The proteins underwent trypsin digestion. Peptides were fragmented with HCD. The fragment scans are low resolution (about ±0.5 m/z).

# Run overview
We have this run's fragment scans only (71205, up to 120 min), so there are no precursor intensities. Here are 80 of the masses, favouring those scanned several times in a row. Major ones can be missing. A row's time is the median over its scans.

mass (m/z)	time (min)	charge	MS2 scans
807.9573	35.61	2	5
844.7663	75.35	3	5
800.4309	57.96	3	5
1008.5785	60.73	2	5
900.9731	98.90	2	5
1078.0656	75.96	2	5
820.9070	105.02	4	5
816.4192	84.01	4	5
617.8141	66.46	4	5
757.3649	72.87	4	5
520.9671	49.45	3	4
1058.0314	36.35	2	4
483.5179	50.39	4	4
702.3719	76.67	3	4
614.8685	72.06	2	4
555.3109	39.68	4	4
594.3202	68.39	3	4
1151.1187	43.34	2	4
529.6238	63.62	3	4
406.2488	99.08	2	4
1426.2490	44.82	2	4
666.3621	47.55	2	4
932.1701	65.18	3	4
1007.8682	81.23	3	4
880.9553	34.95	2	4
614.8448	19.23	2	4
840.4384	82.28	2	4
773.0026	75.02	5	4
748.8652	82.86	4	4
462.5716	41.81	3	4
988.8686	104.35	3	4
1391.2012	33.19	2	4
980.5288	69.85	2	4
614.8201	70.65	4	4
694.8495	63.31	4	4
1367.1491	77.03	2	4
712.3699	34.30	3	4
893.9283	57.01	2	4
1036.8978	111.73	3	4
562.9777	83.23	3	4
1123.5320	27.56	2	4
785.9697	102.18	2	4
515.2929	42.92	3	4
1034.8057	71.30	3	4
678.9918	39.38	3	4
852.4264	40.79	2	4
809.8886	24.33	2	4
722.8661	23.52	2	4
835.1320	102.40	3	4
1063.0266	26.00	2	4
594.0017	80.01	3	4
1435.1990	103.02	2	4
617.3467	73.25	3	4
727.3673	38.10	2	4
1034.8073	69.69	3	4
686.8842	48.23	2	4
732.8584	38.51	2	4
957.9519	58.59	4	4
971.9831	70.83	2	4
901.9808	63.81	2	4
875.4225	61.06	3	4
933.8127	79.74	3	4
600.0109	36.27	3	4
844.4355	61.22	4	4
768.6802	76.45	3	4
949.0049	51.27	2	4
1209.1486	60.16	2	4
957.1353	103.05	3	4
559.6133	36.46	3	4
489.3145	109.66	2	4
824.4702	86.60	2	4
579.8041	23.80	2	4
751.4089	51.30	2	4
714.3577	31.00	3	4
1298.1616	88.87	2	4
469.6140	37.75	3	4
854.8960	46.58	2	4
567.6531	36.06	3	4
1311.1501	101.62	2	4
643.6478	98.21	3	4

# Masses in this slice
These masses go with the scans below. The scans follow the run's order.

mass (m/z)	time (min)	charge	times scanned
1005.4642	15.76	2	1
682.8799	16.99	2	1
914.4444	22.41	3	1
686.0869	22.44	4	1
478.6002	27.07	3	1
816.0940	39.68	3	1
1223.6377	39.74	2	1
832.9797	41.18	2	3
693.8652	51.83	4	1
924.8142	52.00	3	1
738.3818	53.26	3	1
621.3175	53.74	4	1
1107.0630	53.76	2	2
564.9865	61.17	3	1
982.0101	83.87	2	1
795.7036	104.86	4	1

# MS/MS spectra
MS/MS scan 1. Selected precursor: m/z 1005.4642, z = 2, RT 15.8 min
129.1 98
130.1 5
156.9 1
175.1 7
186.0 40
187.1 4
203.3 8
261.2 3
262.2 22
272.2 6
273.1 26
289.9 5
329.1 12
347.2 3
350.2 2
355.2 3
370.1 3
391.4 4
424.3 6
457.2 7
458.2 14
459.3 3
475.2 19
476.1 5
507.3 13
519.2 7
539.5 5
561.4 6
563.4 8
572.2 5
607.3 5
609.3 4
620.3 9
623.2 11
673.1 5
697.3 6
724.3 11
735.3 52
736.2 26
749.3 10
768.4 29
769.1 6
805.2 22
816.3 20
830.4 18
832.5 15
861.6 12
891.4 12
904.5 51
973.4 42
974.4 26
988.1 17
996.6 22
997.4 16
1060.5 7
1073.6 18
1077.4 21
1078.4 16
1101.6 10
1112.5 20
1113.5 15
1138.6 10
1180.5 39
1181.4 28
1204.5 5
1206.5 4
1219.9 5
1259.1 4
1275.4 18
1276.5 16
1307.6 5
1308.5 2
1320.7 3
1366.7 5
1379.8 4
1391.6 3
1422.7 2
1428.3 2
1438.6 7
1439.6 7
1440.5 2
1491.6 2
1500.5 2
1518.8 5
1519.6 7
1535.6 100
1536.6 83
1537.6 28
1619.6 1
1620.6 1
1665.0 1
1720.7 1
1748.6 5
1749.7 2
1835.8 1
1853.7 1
Assignment: SDSGKPYYYNSQTKESR
Assignment confidence: high
Other candidates: none in contention
Peak identities: y2+ 262.2, y4+ 519.2, y5+ 620.3, y9+ 1112.5, y11+ 1438.6, y12+ 1535.6, y12++ 768.4, y13++ 832.5, y15++ 904.5, b3+ 289.9, b4+ 347.2, b6+ 572.2, b7+ 735.3, b13+ 1491.6, b14+ 1619.6, b15+ 1748.6, b16+ 1835.8, b4-H2O+ 329.1, b5-H2O+ 457.2, b5-NH3+ 458.2, b5+ or y8++ 475.2, p-H2O++ 996.6, b5-NH3+ isotope 459.3, b7+ isotope 736.2, y9+ isotope 1113.5, y11+ isotope 1439.6, y12+ isotope 1536.6, b15+ isotope 1749.7

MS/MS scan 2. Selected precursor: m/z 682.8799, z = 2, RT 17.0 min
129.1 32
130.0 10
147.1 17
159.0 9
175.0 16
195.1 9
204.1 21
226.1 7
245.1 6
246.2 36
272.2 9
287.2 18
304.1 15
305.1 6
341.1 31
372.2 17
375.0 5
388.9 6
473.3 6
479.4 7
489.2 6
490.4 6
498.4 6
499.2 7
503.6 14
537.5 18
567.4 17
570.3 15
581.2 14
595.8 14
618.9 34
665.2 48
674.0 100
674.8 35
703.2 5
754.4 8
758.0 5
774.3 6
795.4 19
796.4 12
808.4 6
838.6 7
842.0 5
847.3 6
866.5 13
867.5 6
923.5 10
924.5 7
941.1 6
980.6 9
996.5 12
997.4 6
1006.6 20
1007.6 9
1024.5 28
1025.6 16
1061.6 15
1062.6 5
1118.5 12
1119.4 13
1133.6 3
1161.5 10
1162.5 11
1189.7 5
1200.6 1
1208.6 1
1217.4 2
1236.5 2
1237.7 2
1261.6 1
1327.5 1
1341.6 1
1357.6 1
Assignment: FRHGIAIAGTHGK
Assignment confidence: high
Other candidates: none in contention
Peak identities: y1+ 147.1, y2+ 204.1, y3+ 341.1, y5+ 499.2, y6+ 570.3, y8+ 754.4, y11+ 1061.6, b2+ 304.1, b7+ 795.4, b8+ 866.5, b9+ 923.5, b10+ 1024.5, b11+ 1161.5, y1-H2O+ 129.1, b2-NH3+ 287.2, b10-H2O+ 1006.6, a8+ 838.6, a10+ 996.5, a11+ 1133.6, p-H2O++ 674.0, b7+ isotope 796.4, b10-H2O+ isotope 1007.6, b10+ isotope 1025.6, y11+ isotope 1062.6

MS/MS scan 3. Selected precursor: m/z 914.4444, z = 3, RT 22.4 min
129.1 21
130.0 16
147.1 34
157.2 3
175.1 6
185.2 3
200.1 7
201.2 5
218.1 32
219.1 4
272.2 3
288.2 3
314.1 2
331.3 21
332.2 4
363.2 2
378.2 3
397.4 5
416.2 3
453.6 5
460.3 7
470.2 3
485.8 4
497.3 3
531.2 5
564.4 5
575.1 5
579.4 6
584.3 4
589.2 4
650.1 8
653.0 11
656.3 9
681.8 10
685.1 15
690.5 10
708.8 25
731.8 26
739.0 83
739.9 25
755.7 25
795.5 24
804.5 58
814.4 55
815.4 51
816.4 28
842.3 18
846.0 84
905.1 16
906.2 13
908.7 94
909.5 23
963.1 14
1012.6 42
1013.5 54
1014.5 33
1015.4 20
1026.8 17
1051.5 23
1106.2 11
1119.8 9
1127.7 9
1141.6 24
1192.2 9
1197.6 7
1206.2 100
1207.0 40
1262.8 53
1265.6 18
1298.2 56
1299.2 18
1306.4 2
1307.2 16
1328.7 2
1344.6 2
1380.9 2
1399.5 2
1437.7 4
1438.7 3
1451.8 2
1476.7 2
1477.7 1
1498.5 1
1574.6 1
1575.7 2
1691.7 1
Assignment: RK(ac)AEEHISSSHGDVDYAQASAELAK
Assignment confidence: medium
Other candidates: none in contention
Peak identities: y1+ 147.1, y2+ 218.1, y3+ 331.3, y4+ 460.3, y5+ 531.2, y10+ 1051.5, y12+ 1265.6, y14+ 1437.7, y15+ 1574.6, b5+ 656.3, b6++ 397.4, b7++ 453.6, b8++ 497.3, b11++ 653.0, b13+ 1476.7, b13++ 739.0, b14+ 1575.7, b15++ 846.0, b15+++ 564.4, b17++ 963.1, b18++ 1026.8, b18+++ 685.1, b19+++ 708.8, b20++ 1106.2, b21++ 1141.6, b22++ 1206.2, b22+++ 804.5, b23++ 1262.8, b23+++ 842.3, b24++ 1298.2, y3-NH3+ 314.1, y18-H2O++ 909.5, a1+ or y1-H2O+ 129.1, b12++ or y13-H2O++ 681.8, p-H2O+++ 908.7, y14+ isotope 1438.7, b13+ isotope 1477.7

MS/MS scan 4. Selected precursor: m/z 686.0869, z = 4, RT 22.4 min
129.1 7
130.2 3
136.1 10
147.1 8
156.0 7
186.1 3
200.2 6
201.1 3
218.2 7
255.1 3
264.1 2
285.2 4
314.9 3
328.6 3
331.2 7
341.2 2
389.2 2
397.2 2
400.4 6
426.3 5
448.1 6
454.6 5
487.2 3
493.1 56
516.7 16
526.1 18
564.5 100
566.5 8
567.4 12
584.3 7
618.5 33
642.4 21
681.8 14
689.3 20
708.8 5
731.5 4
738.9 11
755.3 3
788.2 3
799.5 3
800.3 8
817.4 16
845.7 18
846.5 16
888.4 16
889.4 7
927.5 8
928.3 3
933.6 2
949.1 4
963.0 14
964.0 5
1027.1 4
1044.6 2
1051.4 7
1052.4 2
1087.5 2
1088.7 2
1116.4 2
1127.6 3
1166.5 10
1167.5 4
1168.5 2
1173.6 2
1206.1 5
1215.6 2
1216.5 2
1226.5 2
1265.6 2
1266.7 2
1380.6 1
Assignment: RK(ac)AEEHISSSHGDVDYAQASAELAK
Assignment confidence: low
Other candidates: (ac)-RKAEEHISSSHGDVDYAQASAELAK (very low)
These differ only in where the modification sits.
Peak identities for the leading candidate: y1+ 147.1, y2+ 218.2, y3+ 331.2, y7+ 689.3, y8+ 817.4, y9+ 888.4, y10+ 1051.4, y11+ 1166.5, y12+ 1265.6, y13+ 1380.6, b4++ 264.1, b5++ 328.6, b6++ 397.2, b13++ 738.9, b13+++ 493.1, b15++ 845.7, b15+++ 564.5, b16++ 927.5, b17++ 963.0, b17+++ 642.4, b18++ 1027.1, b22++ 1206.1, b14+++ or y10++ 526.1, y6+ or b16+++ 618.5, imm Y 136.1, y10+ isotope 1052.4

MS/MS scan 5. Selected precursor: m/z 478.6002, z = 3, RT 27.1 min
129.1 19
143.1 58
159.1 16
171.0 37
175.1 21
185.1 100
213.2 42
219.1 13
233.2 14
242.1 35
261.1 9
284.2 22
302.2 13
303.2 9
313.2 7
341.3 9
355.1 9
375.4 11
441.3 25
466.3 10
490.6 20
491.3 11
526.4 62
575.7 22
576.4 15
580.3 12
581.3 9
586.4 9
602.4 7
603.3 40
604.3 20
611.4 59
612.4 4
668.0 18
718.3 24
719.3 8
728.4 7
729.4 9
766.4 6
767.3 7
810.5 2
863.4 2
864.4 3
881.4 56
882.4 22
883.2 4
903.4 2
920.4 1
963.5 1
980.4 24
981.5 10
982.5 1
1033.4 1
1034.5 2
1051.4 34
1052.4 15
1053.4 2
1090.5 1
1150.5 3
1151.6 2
Assignment: VLAVAVYN(deam)HYKR
Assignment confidence: high
Other candidates: none in contention
Peak identities: y1+ 175.1, y2+ 303.2, y3+ 466.3, y4+ 603.3, y4++ 302.2, y5+ 718.3, y6+ 881.4, y6++ 441.3, y7+ 980.4, y7++ 490.6, y8+ 1051.4, y8++ 526.4, y9+ 1150.5, y9++ 575.7, y10++ 611.4, y11++ 668.0, b2+ 213.2, b3+ 284.2, y4-NH3+ 586.4, y6-NH3+ 864.4, y8-NH3+ 1034.5, y10-H2O++ 602.4, a2+ 185.1, y4+ isotope 604.3, y5+ isotope 719.3, y6+ isotope 882.4, y7+ isotope 981.5, y8+ isotope 1052.4, y9+ isotope 1151.6

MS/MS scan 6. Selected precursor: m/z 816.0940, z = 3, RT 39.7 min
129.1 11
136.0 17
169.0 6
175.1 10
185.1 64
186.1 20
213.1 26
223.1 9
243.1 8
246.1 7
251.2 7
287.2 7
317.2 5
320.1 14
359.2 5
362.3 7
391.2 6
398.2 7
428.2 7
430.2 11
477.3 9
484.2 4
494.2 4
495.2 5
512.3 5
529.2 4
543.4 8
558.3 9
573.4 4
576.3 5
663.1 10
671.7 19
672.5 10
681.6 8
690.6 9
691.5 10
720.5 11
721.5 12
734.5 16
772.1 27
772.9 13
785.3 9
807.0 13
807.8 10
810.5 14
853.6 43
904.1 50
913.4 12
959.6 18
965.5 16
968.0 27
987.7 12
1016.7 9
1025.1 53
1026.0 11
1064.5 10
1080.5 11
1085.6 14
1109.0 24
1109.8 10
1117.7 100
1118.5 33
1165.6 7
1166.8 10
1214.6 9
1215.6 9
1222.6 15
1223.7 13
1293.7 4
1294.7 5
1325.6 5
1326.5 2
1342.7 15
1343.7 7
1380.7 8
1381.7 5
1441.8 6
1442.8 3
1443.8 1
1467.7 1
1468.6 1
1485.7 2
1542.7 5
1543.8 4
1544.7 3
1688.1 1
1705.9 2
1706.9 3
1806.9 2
Assignment: LVGQNQTYTVQEGDKNLQAIAR
Assignment confidence: high
Other candidates: none in contention
Peak identities: y1+ 175.1, y2+ 246.1, y3+ 359.2, y4+ 430.2, y5+ 558.3, y7+ 785.3, y8+ 913.4, y10+ 1085.6, y10++ 543.4, y11+ 1214.6, y12+ 1342.7, y12++ 671.7, y13+ 1441.8, y13++ 721.5, y14+ 1542.7, y14++ 772.1, y15+ 1705.9, y15++ 853.6, y16+ 1806.9, y16++ 904.1, y17++ 968.0, y18++ 1025.1, y20++ 1117.7, b2+ 213.1, b4+ 398.2, b5+ 512.3, y12-NH3+ 1325.6, b5-H2O+ 494.2, b5-NH3+ 495.2, b11-NH3+ 1215.6, a2+ 185.1, a5+ 484.2, y19-NH3++ or y19-H2O++ 1080.5, imm Y 136.0, y12-NH3+ isotope 1326.5, y12+ isotope 1343.7, y13+ isotope 1442.8, y14+ isotope 1543.8

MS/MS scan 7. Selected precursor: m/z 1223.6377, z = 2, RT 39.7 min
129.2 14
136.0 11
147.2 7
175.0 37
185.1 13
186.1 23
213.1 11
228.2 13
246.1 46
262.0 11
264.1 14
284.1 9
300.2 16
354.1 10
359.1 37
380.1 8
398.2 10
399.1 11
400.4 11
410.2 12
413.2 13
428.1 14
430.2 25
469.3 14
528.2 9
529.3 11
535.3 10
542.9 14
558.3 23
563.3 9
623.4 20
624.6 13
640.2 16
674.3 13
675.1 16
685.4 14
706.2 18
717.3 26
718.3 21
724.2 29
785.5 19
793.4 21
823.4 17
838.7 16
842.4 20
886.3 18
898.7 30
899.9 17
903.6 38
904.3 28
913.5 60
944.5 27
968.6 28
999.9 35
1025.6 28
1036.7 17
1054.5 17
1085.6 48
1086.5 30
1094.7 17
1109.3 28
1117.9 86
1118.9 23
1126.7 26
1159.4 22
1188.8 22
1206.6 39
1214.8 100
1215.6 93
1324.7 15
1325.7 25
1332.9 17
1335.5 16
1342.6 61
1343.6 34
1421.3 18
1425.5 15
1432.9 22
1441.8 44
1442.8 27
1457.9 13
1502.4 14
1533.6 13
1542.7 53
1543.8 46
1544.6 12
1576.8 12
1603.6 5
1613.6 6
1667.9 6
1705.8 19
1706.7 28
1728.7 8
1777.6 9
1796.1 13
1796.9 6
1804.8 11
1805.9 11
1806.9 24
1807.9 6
The same neutral mass as scan 6, at another charge and at about the same time. Shared peaks include that scan's y8+, y10+, y12+, y13+, y14+, y15+, y16+ and y20++.
Assignment: LVGQNQTYTVQEGDKNLQAIAR
Assignment confidence: high
Other candidates: none in contention
Peak identities: y1+ 175.0, y2+ 246.1, y3+ 359.1, y4+ 430.2, y5+ 558.3, y7+ 785.5, y8+ 913.5, y10+ 1085.6, y12+ 1342.6, y13+ 1441.8, y14+ 1542.7, y15+ 1705.8, y16+ 1806.9, y20++ 1117.9, b2+ 213.1, b4+ 398.2, b6+ 640.2, b14+ 1533.6, y4-NH3+ 413.2, y12-H2O+ 1324.7, b4-H2O+ 380.1, b7-NH3+ 724.2, a2+ 185.1, b8+ or y16++ 904.3, p-H2O++ 1214.8, imm Y 136.0, y10+ isotope 1086.5, y12+ isotope 1343.6, y13+ isotope 1442.8, y14+ isotope 1543.8, y16+ isotope 1807.9

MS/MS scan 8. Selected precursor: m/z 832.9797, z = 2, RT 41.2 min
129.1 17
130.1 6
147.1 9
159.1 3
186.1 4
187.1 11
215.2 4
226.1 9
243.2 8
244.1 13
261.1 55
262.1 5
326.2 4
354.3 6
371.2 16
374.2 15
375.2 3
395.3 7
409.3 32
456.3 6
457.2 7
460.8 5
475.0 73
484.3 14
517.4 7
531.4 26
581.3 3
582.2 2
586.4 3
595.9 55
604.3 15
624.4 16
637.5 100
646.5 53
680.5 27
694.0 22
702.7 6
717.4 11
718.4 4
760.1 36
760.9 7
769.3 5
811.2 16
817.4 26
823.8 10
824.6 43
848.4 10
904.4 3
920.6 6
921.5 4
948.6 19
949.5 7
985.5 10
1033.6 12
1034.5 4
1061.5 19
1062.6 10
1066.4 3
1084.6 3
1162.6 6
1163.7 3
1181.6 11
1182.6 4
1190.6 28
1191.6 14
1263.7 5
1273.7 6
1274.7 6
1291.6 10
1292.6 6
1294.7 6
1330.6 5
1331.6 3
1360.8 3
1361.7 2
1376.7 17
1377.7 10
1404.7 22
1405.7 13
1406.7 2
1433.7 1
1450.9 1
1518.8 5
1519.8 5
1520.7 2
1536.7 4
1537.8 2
Assignment: TIRIPVHMIETINK
Assignment confidence: high
Other candidates: none in contention
Peak identities: y1+ 147.1, y2+ 261.1, y3+ 374.2, y5+ 604.3, y6+ 717.4, y7+ 848.4, y8+ 985.5, y9+ 1084.6, y10+ 1181.6, y11+ 1294.7, y12+ 1450.9, b2+ 215.2, b3+ 371.2, b4+ 484.3, b5+ 581.3, b6+ 680.5, b7+ 817.4, b7++ 409.3, b8+ 948.6, b8++ 475.0, b9+ 1061.5, b9++ 531.4, b10+ 1190.6, b10++ 595.9, b11+ 1291.6, b11++ 646.5, b12+ 1404.7, b13+ 1518.8, b13++ 760.1, y1-H2O+ 129.1, y2-H2O+ 243.2, y2-NH3+ 244.1, y4-H2O+ 457.2, y12-NH3+ 1433.7, b3-NH3+ 354.3, b11-H2O+ 1273.7, b11-H2O++ 637.5, a2+ 187.1, a4+ 456.3, a8+ 920.6, a9+ 1033.6, a10+ 1162.6, a11+ 1263.7, p-H2O++ 823.8, y3+ isotope 375.2, y6+ isotope 718.4, b8+ isotope 949.5, b9+ isotope 1062.6, y10+ isotope 1182.6, b10+ isotope 1191.6, b11+ isotope 1292.6, b12+ isotope 1405.7, b13+ isotope 1519.8

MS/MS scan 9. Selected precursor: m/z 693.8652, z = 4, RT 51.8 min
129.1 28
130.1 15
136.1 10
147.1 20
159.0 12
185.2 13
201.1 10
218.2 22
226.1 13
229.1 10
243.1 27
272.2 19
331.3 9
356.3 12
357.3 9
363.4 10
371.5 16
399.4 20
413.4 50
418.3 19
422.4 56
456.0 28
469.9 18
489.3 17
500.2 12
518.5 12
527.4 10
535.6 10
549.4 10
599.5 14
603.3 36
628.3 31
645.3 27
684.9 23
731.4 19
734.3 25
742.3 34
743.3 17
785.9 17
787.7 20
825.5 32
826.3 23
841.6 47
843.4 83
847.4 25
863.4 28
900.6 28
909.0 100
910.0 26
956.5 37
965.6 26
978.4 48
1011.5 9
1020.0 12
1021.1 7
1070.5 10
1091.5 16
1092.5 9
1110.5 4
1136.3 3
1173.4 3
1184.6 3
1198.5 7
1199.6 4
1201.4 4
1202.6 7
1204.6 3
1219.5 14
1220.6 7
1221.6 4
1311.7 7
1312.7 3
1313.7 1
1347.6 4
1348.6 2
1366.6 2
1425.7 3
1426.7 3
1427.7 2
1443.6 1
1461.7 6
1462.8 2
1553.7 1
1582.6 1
Assignment: LRETQNTLNQLNKQIDEMNASIAK
Assignment confidence: high
Other candidates: none in contention
Peak identities: y1+ 147.1, y2+ 218.2, y3+ 331.3, y4+ 418.3, y5+ 489.3, y6+ 603.3, y7+ 734.3, y8+ 863.4, y9+ 978.4, y10+ 1091.5, y11+ 1219.5, y12+ 1347.6, y13+ 1461.7, y13++ 731.4, y14++ 787.7, y16++ 909.0, y17++ 965.6, b2++ 136.1, b4+ 500.2, b5+ 628.3, b6+ 742.3, b7+ 843.4, b7++ 422.4, b8+ 956.5, b9+ 1070.5, b10+ 1198.5, b11+ 1311.7, b12+ 1425.7, b13+ 1553.7, b14++ 841.6, b17++ 1020.0, b20+++ 785.9, y1-H2O+ 129.1, y2-NH3+ 201.1, y11-NH3+ 1202.6, b6+ isotope 743.3, y10+ isotope 1092.5, b10+ isotope 1199.6, y11+ isotope 1220.6, b11+ isotope 1312.7, y12+ isotope 1348.6, b12+ isotope 1426.7, y13+ isotope 1462.8

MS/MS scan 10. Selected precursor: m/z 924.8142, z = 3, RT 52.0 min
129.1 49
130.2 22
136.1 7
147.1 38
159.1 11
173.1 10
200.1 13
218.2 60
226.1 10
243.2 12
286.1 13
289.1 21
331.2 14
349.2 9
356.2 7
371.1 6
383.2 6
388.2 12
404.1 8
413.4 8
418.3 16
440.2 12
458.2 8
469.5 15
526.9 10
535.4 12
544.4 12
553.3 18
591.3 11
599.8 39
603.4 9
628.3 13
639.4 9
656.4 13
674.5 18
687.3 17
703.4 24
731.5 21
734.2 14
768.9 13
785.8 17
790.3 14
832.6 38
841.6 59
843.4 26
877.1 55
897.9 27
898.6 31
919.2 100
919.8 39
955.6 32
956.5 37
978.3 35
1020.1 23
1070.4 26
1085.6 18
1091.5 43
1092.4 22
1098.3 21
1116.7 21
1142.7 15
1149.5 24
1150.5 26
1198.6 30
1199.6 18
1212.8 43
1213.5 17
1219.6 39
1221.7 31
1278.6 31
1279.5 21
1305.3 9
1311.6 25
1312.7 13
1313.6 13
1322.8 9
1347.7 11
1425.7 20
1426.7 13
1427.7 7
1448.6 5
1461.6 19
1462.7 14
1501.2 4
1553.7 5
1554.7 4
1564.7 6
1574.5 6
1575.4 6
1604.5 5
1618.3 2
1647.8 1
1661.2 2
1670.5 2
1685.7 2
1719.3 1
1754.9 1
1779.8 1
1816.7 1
Same neutral mass as scan 9, at another charge and at about the same time. Shared peaks include that scan's y6+, y7+, y9+, y10+, y11+, y12+, y13+ and y13++.
Assignment: LRETQNTLNQLNKQIDEMNASIAK
Assignment confidence: high
Other candidates: none in contention
Peak identities: y1+ 147.1, y2+ 218.2, y3+ 331.2, y4+ 418.3, y6+ 603.4, y7+ 734.2, y9+ 978.3, y10+ 1091.5, y11+ 1219.6, y12+ 1347.7, y12++ 674.5, y13+ 1461.6, y13++ 731.5, b2++ 136.1, b5+ 628.3, b7+ 843.4, b8+ 956.5, b9+ 1070.4, b10+ 1198.6, b10++ 599.8, b11+ 1311.6, b11++ 656.4, b12+ 1425.7, b13+ 1553.7, b14++ 841.6, b15++ 897.9, b16++ 955.6, b17++ 1020.1, b18++ 1085.6, b19++ 1142.7, b20+++ 785.8, b21++ 1221.7, b22++ 1278.6, b23++ 1313.6, y1-H2O+ 129.1, y15-NH3+ 1685.7, b14-H2O++ 832.6, b21-H2O++ 1212.8, a3+ 371.1, y2-H2O+ or b3++ 200.1, b13-NH3++ or b13-H2O++ 768.9, y10+ isotope 1092.4, b10+ isotope 1199.6, b11+ isotope 1312.7, b12+ isotope 1426.7, y13+ isotope 1462.7, b13+ isotope 1554.7

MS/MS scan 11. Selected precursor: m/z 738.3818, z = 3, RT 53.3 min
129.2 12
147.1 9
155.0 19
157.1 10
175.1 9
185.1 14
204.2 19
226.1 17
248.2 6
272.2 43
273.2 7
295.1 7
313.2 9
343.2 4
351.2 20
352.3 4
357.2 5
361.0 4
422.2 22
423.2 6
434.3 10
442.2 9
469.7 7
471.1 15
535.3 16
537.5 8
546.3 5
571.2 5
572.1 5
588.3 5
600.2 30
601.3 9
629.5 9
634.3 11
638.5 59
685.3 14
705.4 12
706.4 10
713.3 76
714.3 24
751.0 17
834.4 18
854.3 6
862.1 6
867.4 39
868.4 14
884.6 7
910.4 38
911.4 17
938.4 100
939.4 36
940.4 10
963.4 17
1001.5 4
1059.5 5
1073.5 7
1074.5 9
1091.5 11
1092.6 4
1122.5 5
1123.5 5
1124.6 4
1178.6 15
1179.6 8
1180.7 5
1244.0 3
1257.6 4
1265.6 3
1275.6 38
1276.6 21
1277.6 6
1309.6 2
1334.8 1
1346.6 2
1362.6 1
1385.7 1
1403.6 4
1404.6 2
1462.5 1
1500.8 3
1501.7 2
Assignment: RQAN(deam)ELPGAPSQEEAVIAFGK
Assignment confidence: medium
Other candidates: RQ(deam)ANELPGAPSQEEAVIAFGK (very low)
These differ only in where the modification sits.
Peak identities for the leading candidate: y1+ 147.1, y2+ 204.2, y3+ 351.2, y4+ 422.2, y5+ 535.3, y6+ 634.3, y7+ 705.4, y8+ 834.4, y9+ 963.4, y10+ 1091.5, y10++ 546.3, y11+ 1178.6, y12+ 1275.6, y12++ 638.5, y13+ 1346.6, y14+ 1403.6, y15+ 1500.8, y15++ 751.0, b4+ 471.1, b5+ 600.2, b6+ 713.3, b6++ 357.2, b8+ 867.4, b8++ 434.3, b9+ 938.4, b9++ 469.7, b11+ 1122.5, y10-NH3+ 1074.5, y12-H2O+ 1257.6, y12-H2O++ 629.5, b13-NH3+ 1362.6, a6+ 685.3, a9+ 910.4, y3+ isotope 352.3, y4+ isotope 423.2, b5+ isotope 601.3, b6+ isotope 714.3, b8+ isotope 868.4, b9+ isotope 939.4, y10+ isotope 1092.6, y11+ isotope 1179.6, y12+ isotope 1276.6, y14+ isotope 1404.6, y15+ isotope 1501.7

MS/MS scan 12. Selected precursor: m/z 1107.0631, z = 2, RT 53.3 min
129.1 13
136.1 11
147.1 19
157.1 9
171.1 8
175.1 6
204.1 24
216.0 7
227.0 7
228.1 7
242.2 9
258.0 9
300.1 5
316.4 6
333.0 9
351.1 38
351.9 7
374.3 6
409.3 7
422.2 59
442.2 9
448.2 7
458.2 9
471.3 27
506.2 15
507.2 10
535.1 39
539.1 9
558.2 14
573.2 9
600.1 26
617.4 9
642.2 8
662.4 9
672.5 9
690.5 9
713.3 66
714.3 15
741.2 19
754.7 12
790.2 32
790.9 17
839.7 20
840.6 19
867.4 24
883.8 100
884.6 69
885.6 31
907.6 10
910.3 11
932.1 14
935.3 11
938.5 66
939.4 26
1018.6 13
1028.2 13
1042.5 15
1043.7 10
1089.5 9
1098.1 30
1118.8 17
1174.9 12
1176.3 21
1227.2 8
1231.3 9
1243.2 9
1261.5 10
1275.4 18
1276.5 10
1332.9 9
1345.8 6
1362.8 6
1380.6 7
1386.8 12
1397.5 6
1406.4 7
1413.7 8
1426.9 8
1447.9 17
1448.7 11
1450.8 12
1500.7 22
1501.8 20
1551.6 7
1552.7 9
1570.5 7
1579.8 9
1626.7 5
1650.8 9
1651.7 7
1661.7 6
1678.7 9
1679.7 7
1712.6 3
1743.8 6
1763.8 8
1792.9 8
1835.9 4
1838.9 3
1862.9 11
Assignment: RQAN(deam)ELPGAPSQEEAVIAFGK
Assignment confidence: medium
Other candidates: RQ(deam)ANELPGAPSQEEAVIAFGK (very low)
These differ only in where the modification sits.
Peak identities for the leading candidate: y1+ 147.1, y2+ 204.1, y3+ 351.1, y4+ 422.2, y5+ 535.1, y15+ 1500.7, b4+ 471.3, b5+ 600.1, b6+ 713.3, b8+ 867.4, b9+ 938.5, b14++ 754.7, b15+ 1579.8, b15++ 790.2, b16+ 1678.7, b18+ 1862.9, b18++ 932.1, y3-H2O+ 333.0, b16-NH3+ 1661.7, a9+ 910.3, a15+ 1551.6, a17+ 1763.8, a1+ or y1-H2O+ 129.1, p-H2O++ 1098.1, b6+ isotope 714.3, b9+ isotope 939.4, y15+ isotope 1501.8, b16+ isotope 1679.7

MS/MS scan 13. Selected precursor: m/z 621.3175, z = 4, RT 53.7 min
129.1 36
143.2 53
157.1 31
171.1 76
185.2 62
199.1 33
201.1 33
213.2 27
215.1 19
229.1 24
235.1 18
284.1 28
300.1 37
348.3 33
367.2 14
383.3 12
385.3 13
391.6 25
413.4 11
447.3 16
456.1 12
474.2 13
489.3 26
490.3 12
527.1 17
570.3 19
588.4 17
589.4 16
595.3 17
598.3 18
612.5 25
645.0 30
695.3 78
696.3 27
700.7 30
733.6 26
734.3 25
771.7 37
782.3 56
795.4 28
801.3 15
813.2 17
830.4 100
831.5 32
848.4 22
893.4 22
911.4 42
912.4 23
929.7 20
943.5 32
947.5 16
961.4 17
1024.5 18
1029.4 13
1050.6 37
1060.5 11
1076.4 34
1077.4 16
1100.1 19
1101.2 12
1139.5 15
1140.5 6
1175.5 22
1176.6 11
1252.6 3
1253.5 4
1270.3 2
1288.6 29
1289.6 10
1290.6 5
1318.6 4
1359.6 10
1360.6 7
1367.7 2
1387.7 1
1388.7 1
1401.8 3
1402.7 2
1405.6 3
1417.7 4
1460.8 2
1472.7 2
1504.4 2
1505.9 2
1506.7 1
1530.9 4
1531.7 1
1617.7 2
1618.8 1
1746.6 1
Assignment: VALVDGQRLYDLDIESPGHEQK
Assignment confidence: high
Other candidates: none in contention
Peak identities: y5+ 598.3, y5++ 300.1, y6+ 695.3, y6++ 348.3, y7+ 782.3, y7++ 391.6, y8+ 911.4, y8++ 456.1, y9+ 1024.5, y10+ 1139.5, y10++ 570.3, y11+ 1252.6, y12+ 1367.7, y18++ 1050.6, y18+++ 700.7, y19++ 1100.1, y20+++ 771.7, b2+ 171.1, b3+ 284.1, b4+ 383.3, b17++ 943.5, y1-H2O+ 129.1, y8-H2O+ 893.4, a2+ 143.2, y6+ isotope 696.3, y8+ isotope 912.4, y10+ isotope 1140.5

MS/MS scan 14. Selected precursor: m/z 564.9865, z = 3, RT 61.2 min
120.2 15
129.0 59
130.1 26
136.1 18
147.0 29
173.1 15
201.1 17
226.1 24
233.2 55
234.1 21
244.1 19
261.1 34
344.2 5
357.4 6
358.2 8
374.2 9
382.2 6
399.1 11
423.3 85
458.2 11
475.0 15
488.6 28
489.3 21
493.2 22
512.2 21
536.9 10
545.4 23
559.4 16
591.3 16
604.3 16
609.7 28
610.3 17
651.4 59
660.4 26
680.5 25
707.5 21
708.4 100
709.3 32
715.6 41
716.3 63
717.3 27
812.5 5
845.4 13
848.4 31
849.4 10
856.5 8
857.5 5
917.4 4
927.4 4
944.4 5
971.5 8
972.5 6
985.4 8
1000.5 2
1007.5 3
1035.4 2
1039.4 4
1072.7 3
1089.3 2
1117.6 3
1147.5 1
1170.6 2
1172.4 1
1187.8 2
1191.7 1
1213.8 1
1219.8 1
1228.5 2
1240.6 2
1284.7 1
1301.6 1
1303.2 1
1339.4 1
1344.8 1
Assignment: (fo)-TIRIPVHMIETINK
Assignment confidence: low
Other candidates: T(fo)IRIPVHMIETINK (very low)
These differ only in where the modification sits.
Peak identities for the leading candidate: y1+ 147.0, y2+ 261.1, y3+ 374.2, y5+ 604.3, y7+ 848.4, y8+ 985.4, y8++ 493.2, b3+ 399.1, b4+ 512.2, b6+ 708.4, b7+ 845.4, b7++ 423.3, b8++ 488.6, b9++ 545.4, b10++ 609.7, b11++ 660.4, y1-H2O+ 129.0, y2-NH3+ 244.1, y4-NH3+ 458.2, b3-NH3+ 382.2, b11-H2O++ 651.4, a6+ 680.5, b5-H2O+ or y10++ 591.3, b6+ isotope 709.3, y7+ isotope 849.4

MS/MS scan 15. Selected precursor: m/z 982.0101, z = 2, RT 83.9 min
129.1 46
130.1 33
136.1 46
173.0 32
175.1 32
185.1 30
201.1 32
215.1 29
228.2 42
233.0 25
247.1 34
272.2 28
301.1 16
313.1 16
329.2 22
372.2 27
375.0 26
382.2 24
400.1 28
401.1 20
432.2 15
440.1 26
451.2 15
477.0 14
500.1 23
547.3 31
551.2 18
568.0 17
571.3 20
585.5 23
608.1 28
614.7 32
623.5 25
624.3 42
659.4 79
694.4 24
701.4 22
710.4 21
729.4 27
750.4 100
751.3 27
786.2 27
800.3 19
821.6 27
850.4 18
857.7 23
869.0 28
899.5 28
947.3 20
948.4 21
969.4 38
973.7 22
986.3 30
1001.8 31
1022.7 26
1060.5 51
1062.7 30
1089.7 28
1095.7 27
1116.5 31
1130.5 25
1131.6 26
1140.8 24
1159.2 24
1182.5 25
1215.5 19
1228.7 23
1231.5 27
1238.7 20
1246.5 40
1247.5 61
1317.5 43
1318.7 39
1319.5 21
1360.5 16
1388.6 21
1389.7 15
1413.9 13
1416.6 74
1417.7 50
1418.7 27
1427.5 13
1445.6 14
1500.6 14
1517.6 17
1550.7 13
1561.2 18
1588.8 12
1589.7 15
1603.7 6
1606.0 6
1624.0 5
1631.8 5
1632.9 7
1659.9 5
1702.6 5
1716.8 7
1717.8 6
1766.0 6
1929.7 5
Assignment: LFGSIGTRDIADAVTAAGVE
Assignment confidence: high
Other candidates: none in contention
Peak identities: y2+ 247.1, y4+ 375.0, y6+ 547.3, y14+ 1388.6, y15+ 1445.6, y18+ 1702.6, b9+ 947.3, b10+ 1060.5, b12+ 1246.5, b13+ 1317.5, b13++ 659.4, b14+ 1416.6, b15+ 1517.6, b16+ 1588.8, b17+ 1659.9, b18+ 1716.8, b5-H2O+ 500.1, b12-H2O+ 1228.7, b15-NH3+ 1500.6, a2+ 233.0, a17+ 1631.8, b11+ or y12+ 1131.6, b13+ isotope 1318.7, y14+ isotope 1389.7, b14+ isotope 1417.7, b18+ isotope 1717.8

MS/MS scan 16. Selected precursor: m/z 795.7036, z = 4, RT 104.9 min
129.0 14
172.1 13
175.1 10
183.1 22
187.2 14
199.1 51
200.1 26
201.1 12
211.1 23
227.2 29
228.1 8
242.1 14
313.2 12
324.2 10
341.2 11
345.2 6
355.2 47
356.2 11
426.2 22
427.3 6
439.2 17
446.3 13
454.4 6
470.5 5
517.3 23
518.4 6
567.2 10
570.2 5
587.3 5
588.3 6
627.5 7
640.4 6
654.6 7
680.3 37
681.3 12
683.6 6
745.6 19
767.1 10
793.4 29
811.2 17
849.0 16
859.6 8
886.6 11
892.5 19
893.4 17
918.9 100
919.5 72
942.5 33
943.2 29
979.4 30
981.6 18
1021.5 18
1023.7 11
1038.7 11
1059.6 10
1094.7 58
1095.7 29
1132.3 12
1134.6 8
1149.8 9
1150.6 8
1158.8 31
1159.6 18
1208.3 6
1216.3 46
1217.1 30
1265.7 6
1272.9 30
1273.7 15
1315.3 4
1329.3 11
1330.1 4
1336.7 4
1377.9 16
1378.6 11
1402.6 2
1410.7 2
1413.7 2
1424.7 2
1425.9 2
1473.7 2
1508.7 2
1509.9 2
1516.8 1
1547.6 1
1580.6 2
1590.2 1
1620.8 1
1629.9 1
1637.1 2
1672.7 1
Assignment: LLQAPLIDQPLELRDKAMLEVLYATGLR
Assignment confidence: high
Other candidates: none in contention
Peak identities: y1+ 175.1, y3+ 345.2, y4+ 446.3, y5+ 517.3, y6+ 680.3, y7+ 793.4, y8+ 892.5, y9+ 1021.5, y10+ 1134.6, y11+ 1265.7, y12+ 1336.7, y19++ 1094.7, y20++ 1158.8, y21++ 1216.3, y21+++ 811.2, y22++ 1272.9, y22+++ 849.0, y23++ 1329.3, y23+++ 886.6, y24++ 1377.9, y24+++ 918.9, y25+++ 942.5, b2+ 227.2, b3+ 355.2, b4+ 426.2, b18++ 1023.7, y15-H2O++ 859.6, y20-H2O++ 1149.8, a2+ 199.1, b3+ isotope 356.2, b4+ isotope 427.3, y5+ isotope 518.4, y6+ isotope 681.3

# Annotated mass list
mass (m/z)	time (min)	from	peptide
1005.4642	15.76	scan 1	SDSGKPYYYNSQTKESR
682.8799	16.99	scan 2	FRHGIAIAGTHGK
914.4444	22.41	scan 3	RK(ac)AEEHISSSHGDVDYAQASAELAK (uncertain)
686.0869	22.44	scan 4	RK(ac)AEEHISSSHGDVDYAQASAELAK (uncertain)
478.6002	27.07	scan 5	VLAVAVYN(deam)HYKR
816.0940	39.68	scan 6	LVGQNQTYTVQEGDKNLQAIAR
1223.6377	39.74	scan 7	LVGQNQTYTVQEGDKNLQAIAR
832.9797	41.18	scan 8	TIRIPVHMIETINK
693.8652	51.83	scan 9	LRETQNTLNQLNKQIDEMNASIAK
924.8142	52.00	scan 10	LRETQNTLNQLNKQIDEMNASIAK
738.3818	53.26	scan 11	RQAN(deam)ELPGAPSQEEAVIAFGK (site uncertain)
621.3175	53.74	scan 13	VALVDGQRLYDLDIESPGHEQK
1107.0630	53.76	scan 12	RQAN(deam)ELPGAPSQEEAVIAFGK (site uncertain)
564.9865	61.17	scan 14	(fo)-TIRIPVHMIETINK (only a guess)
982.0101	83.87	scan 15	LFGSIGTRDIADAVTAAGVE
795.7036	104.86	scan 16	LLQAPLIDQPLELRDKAMLEVLYATGLR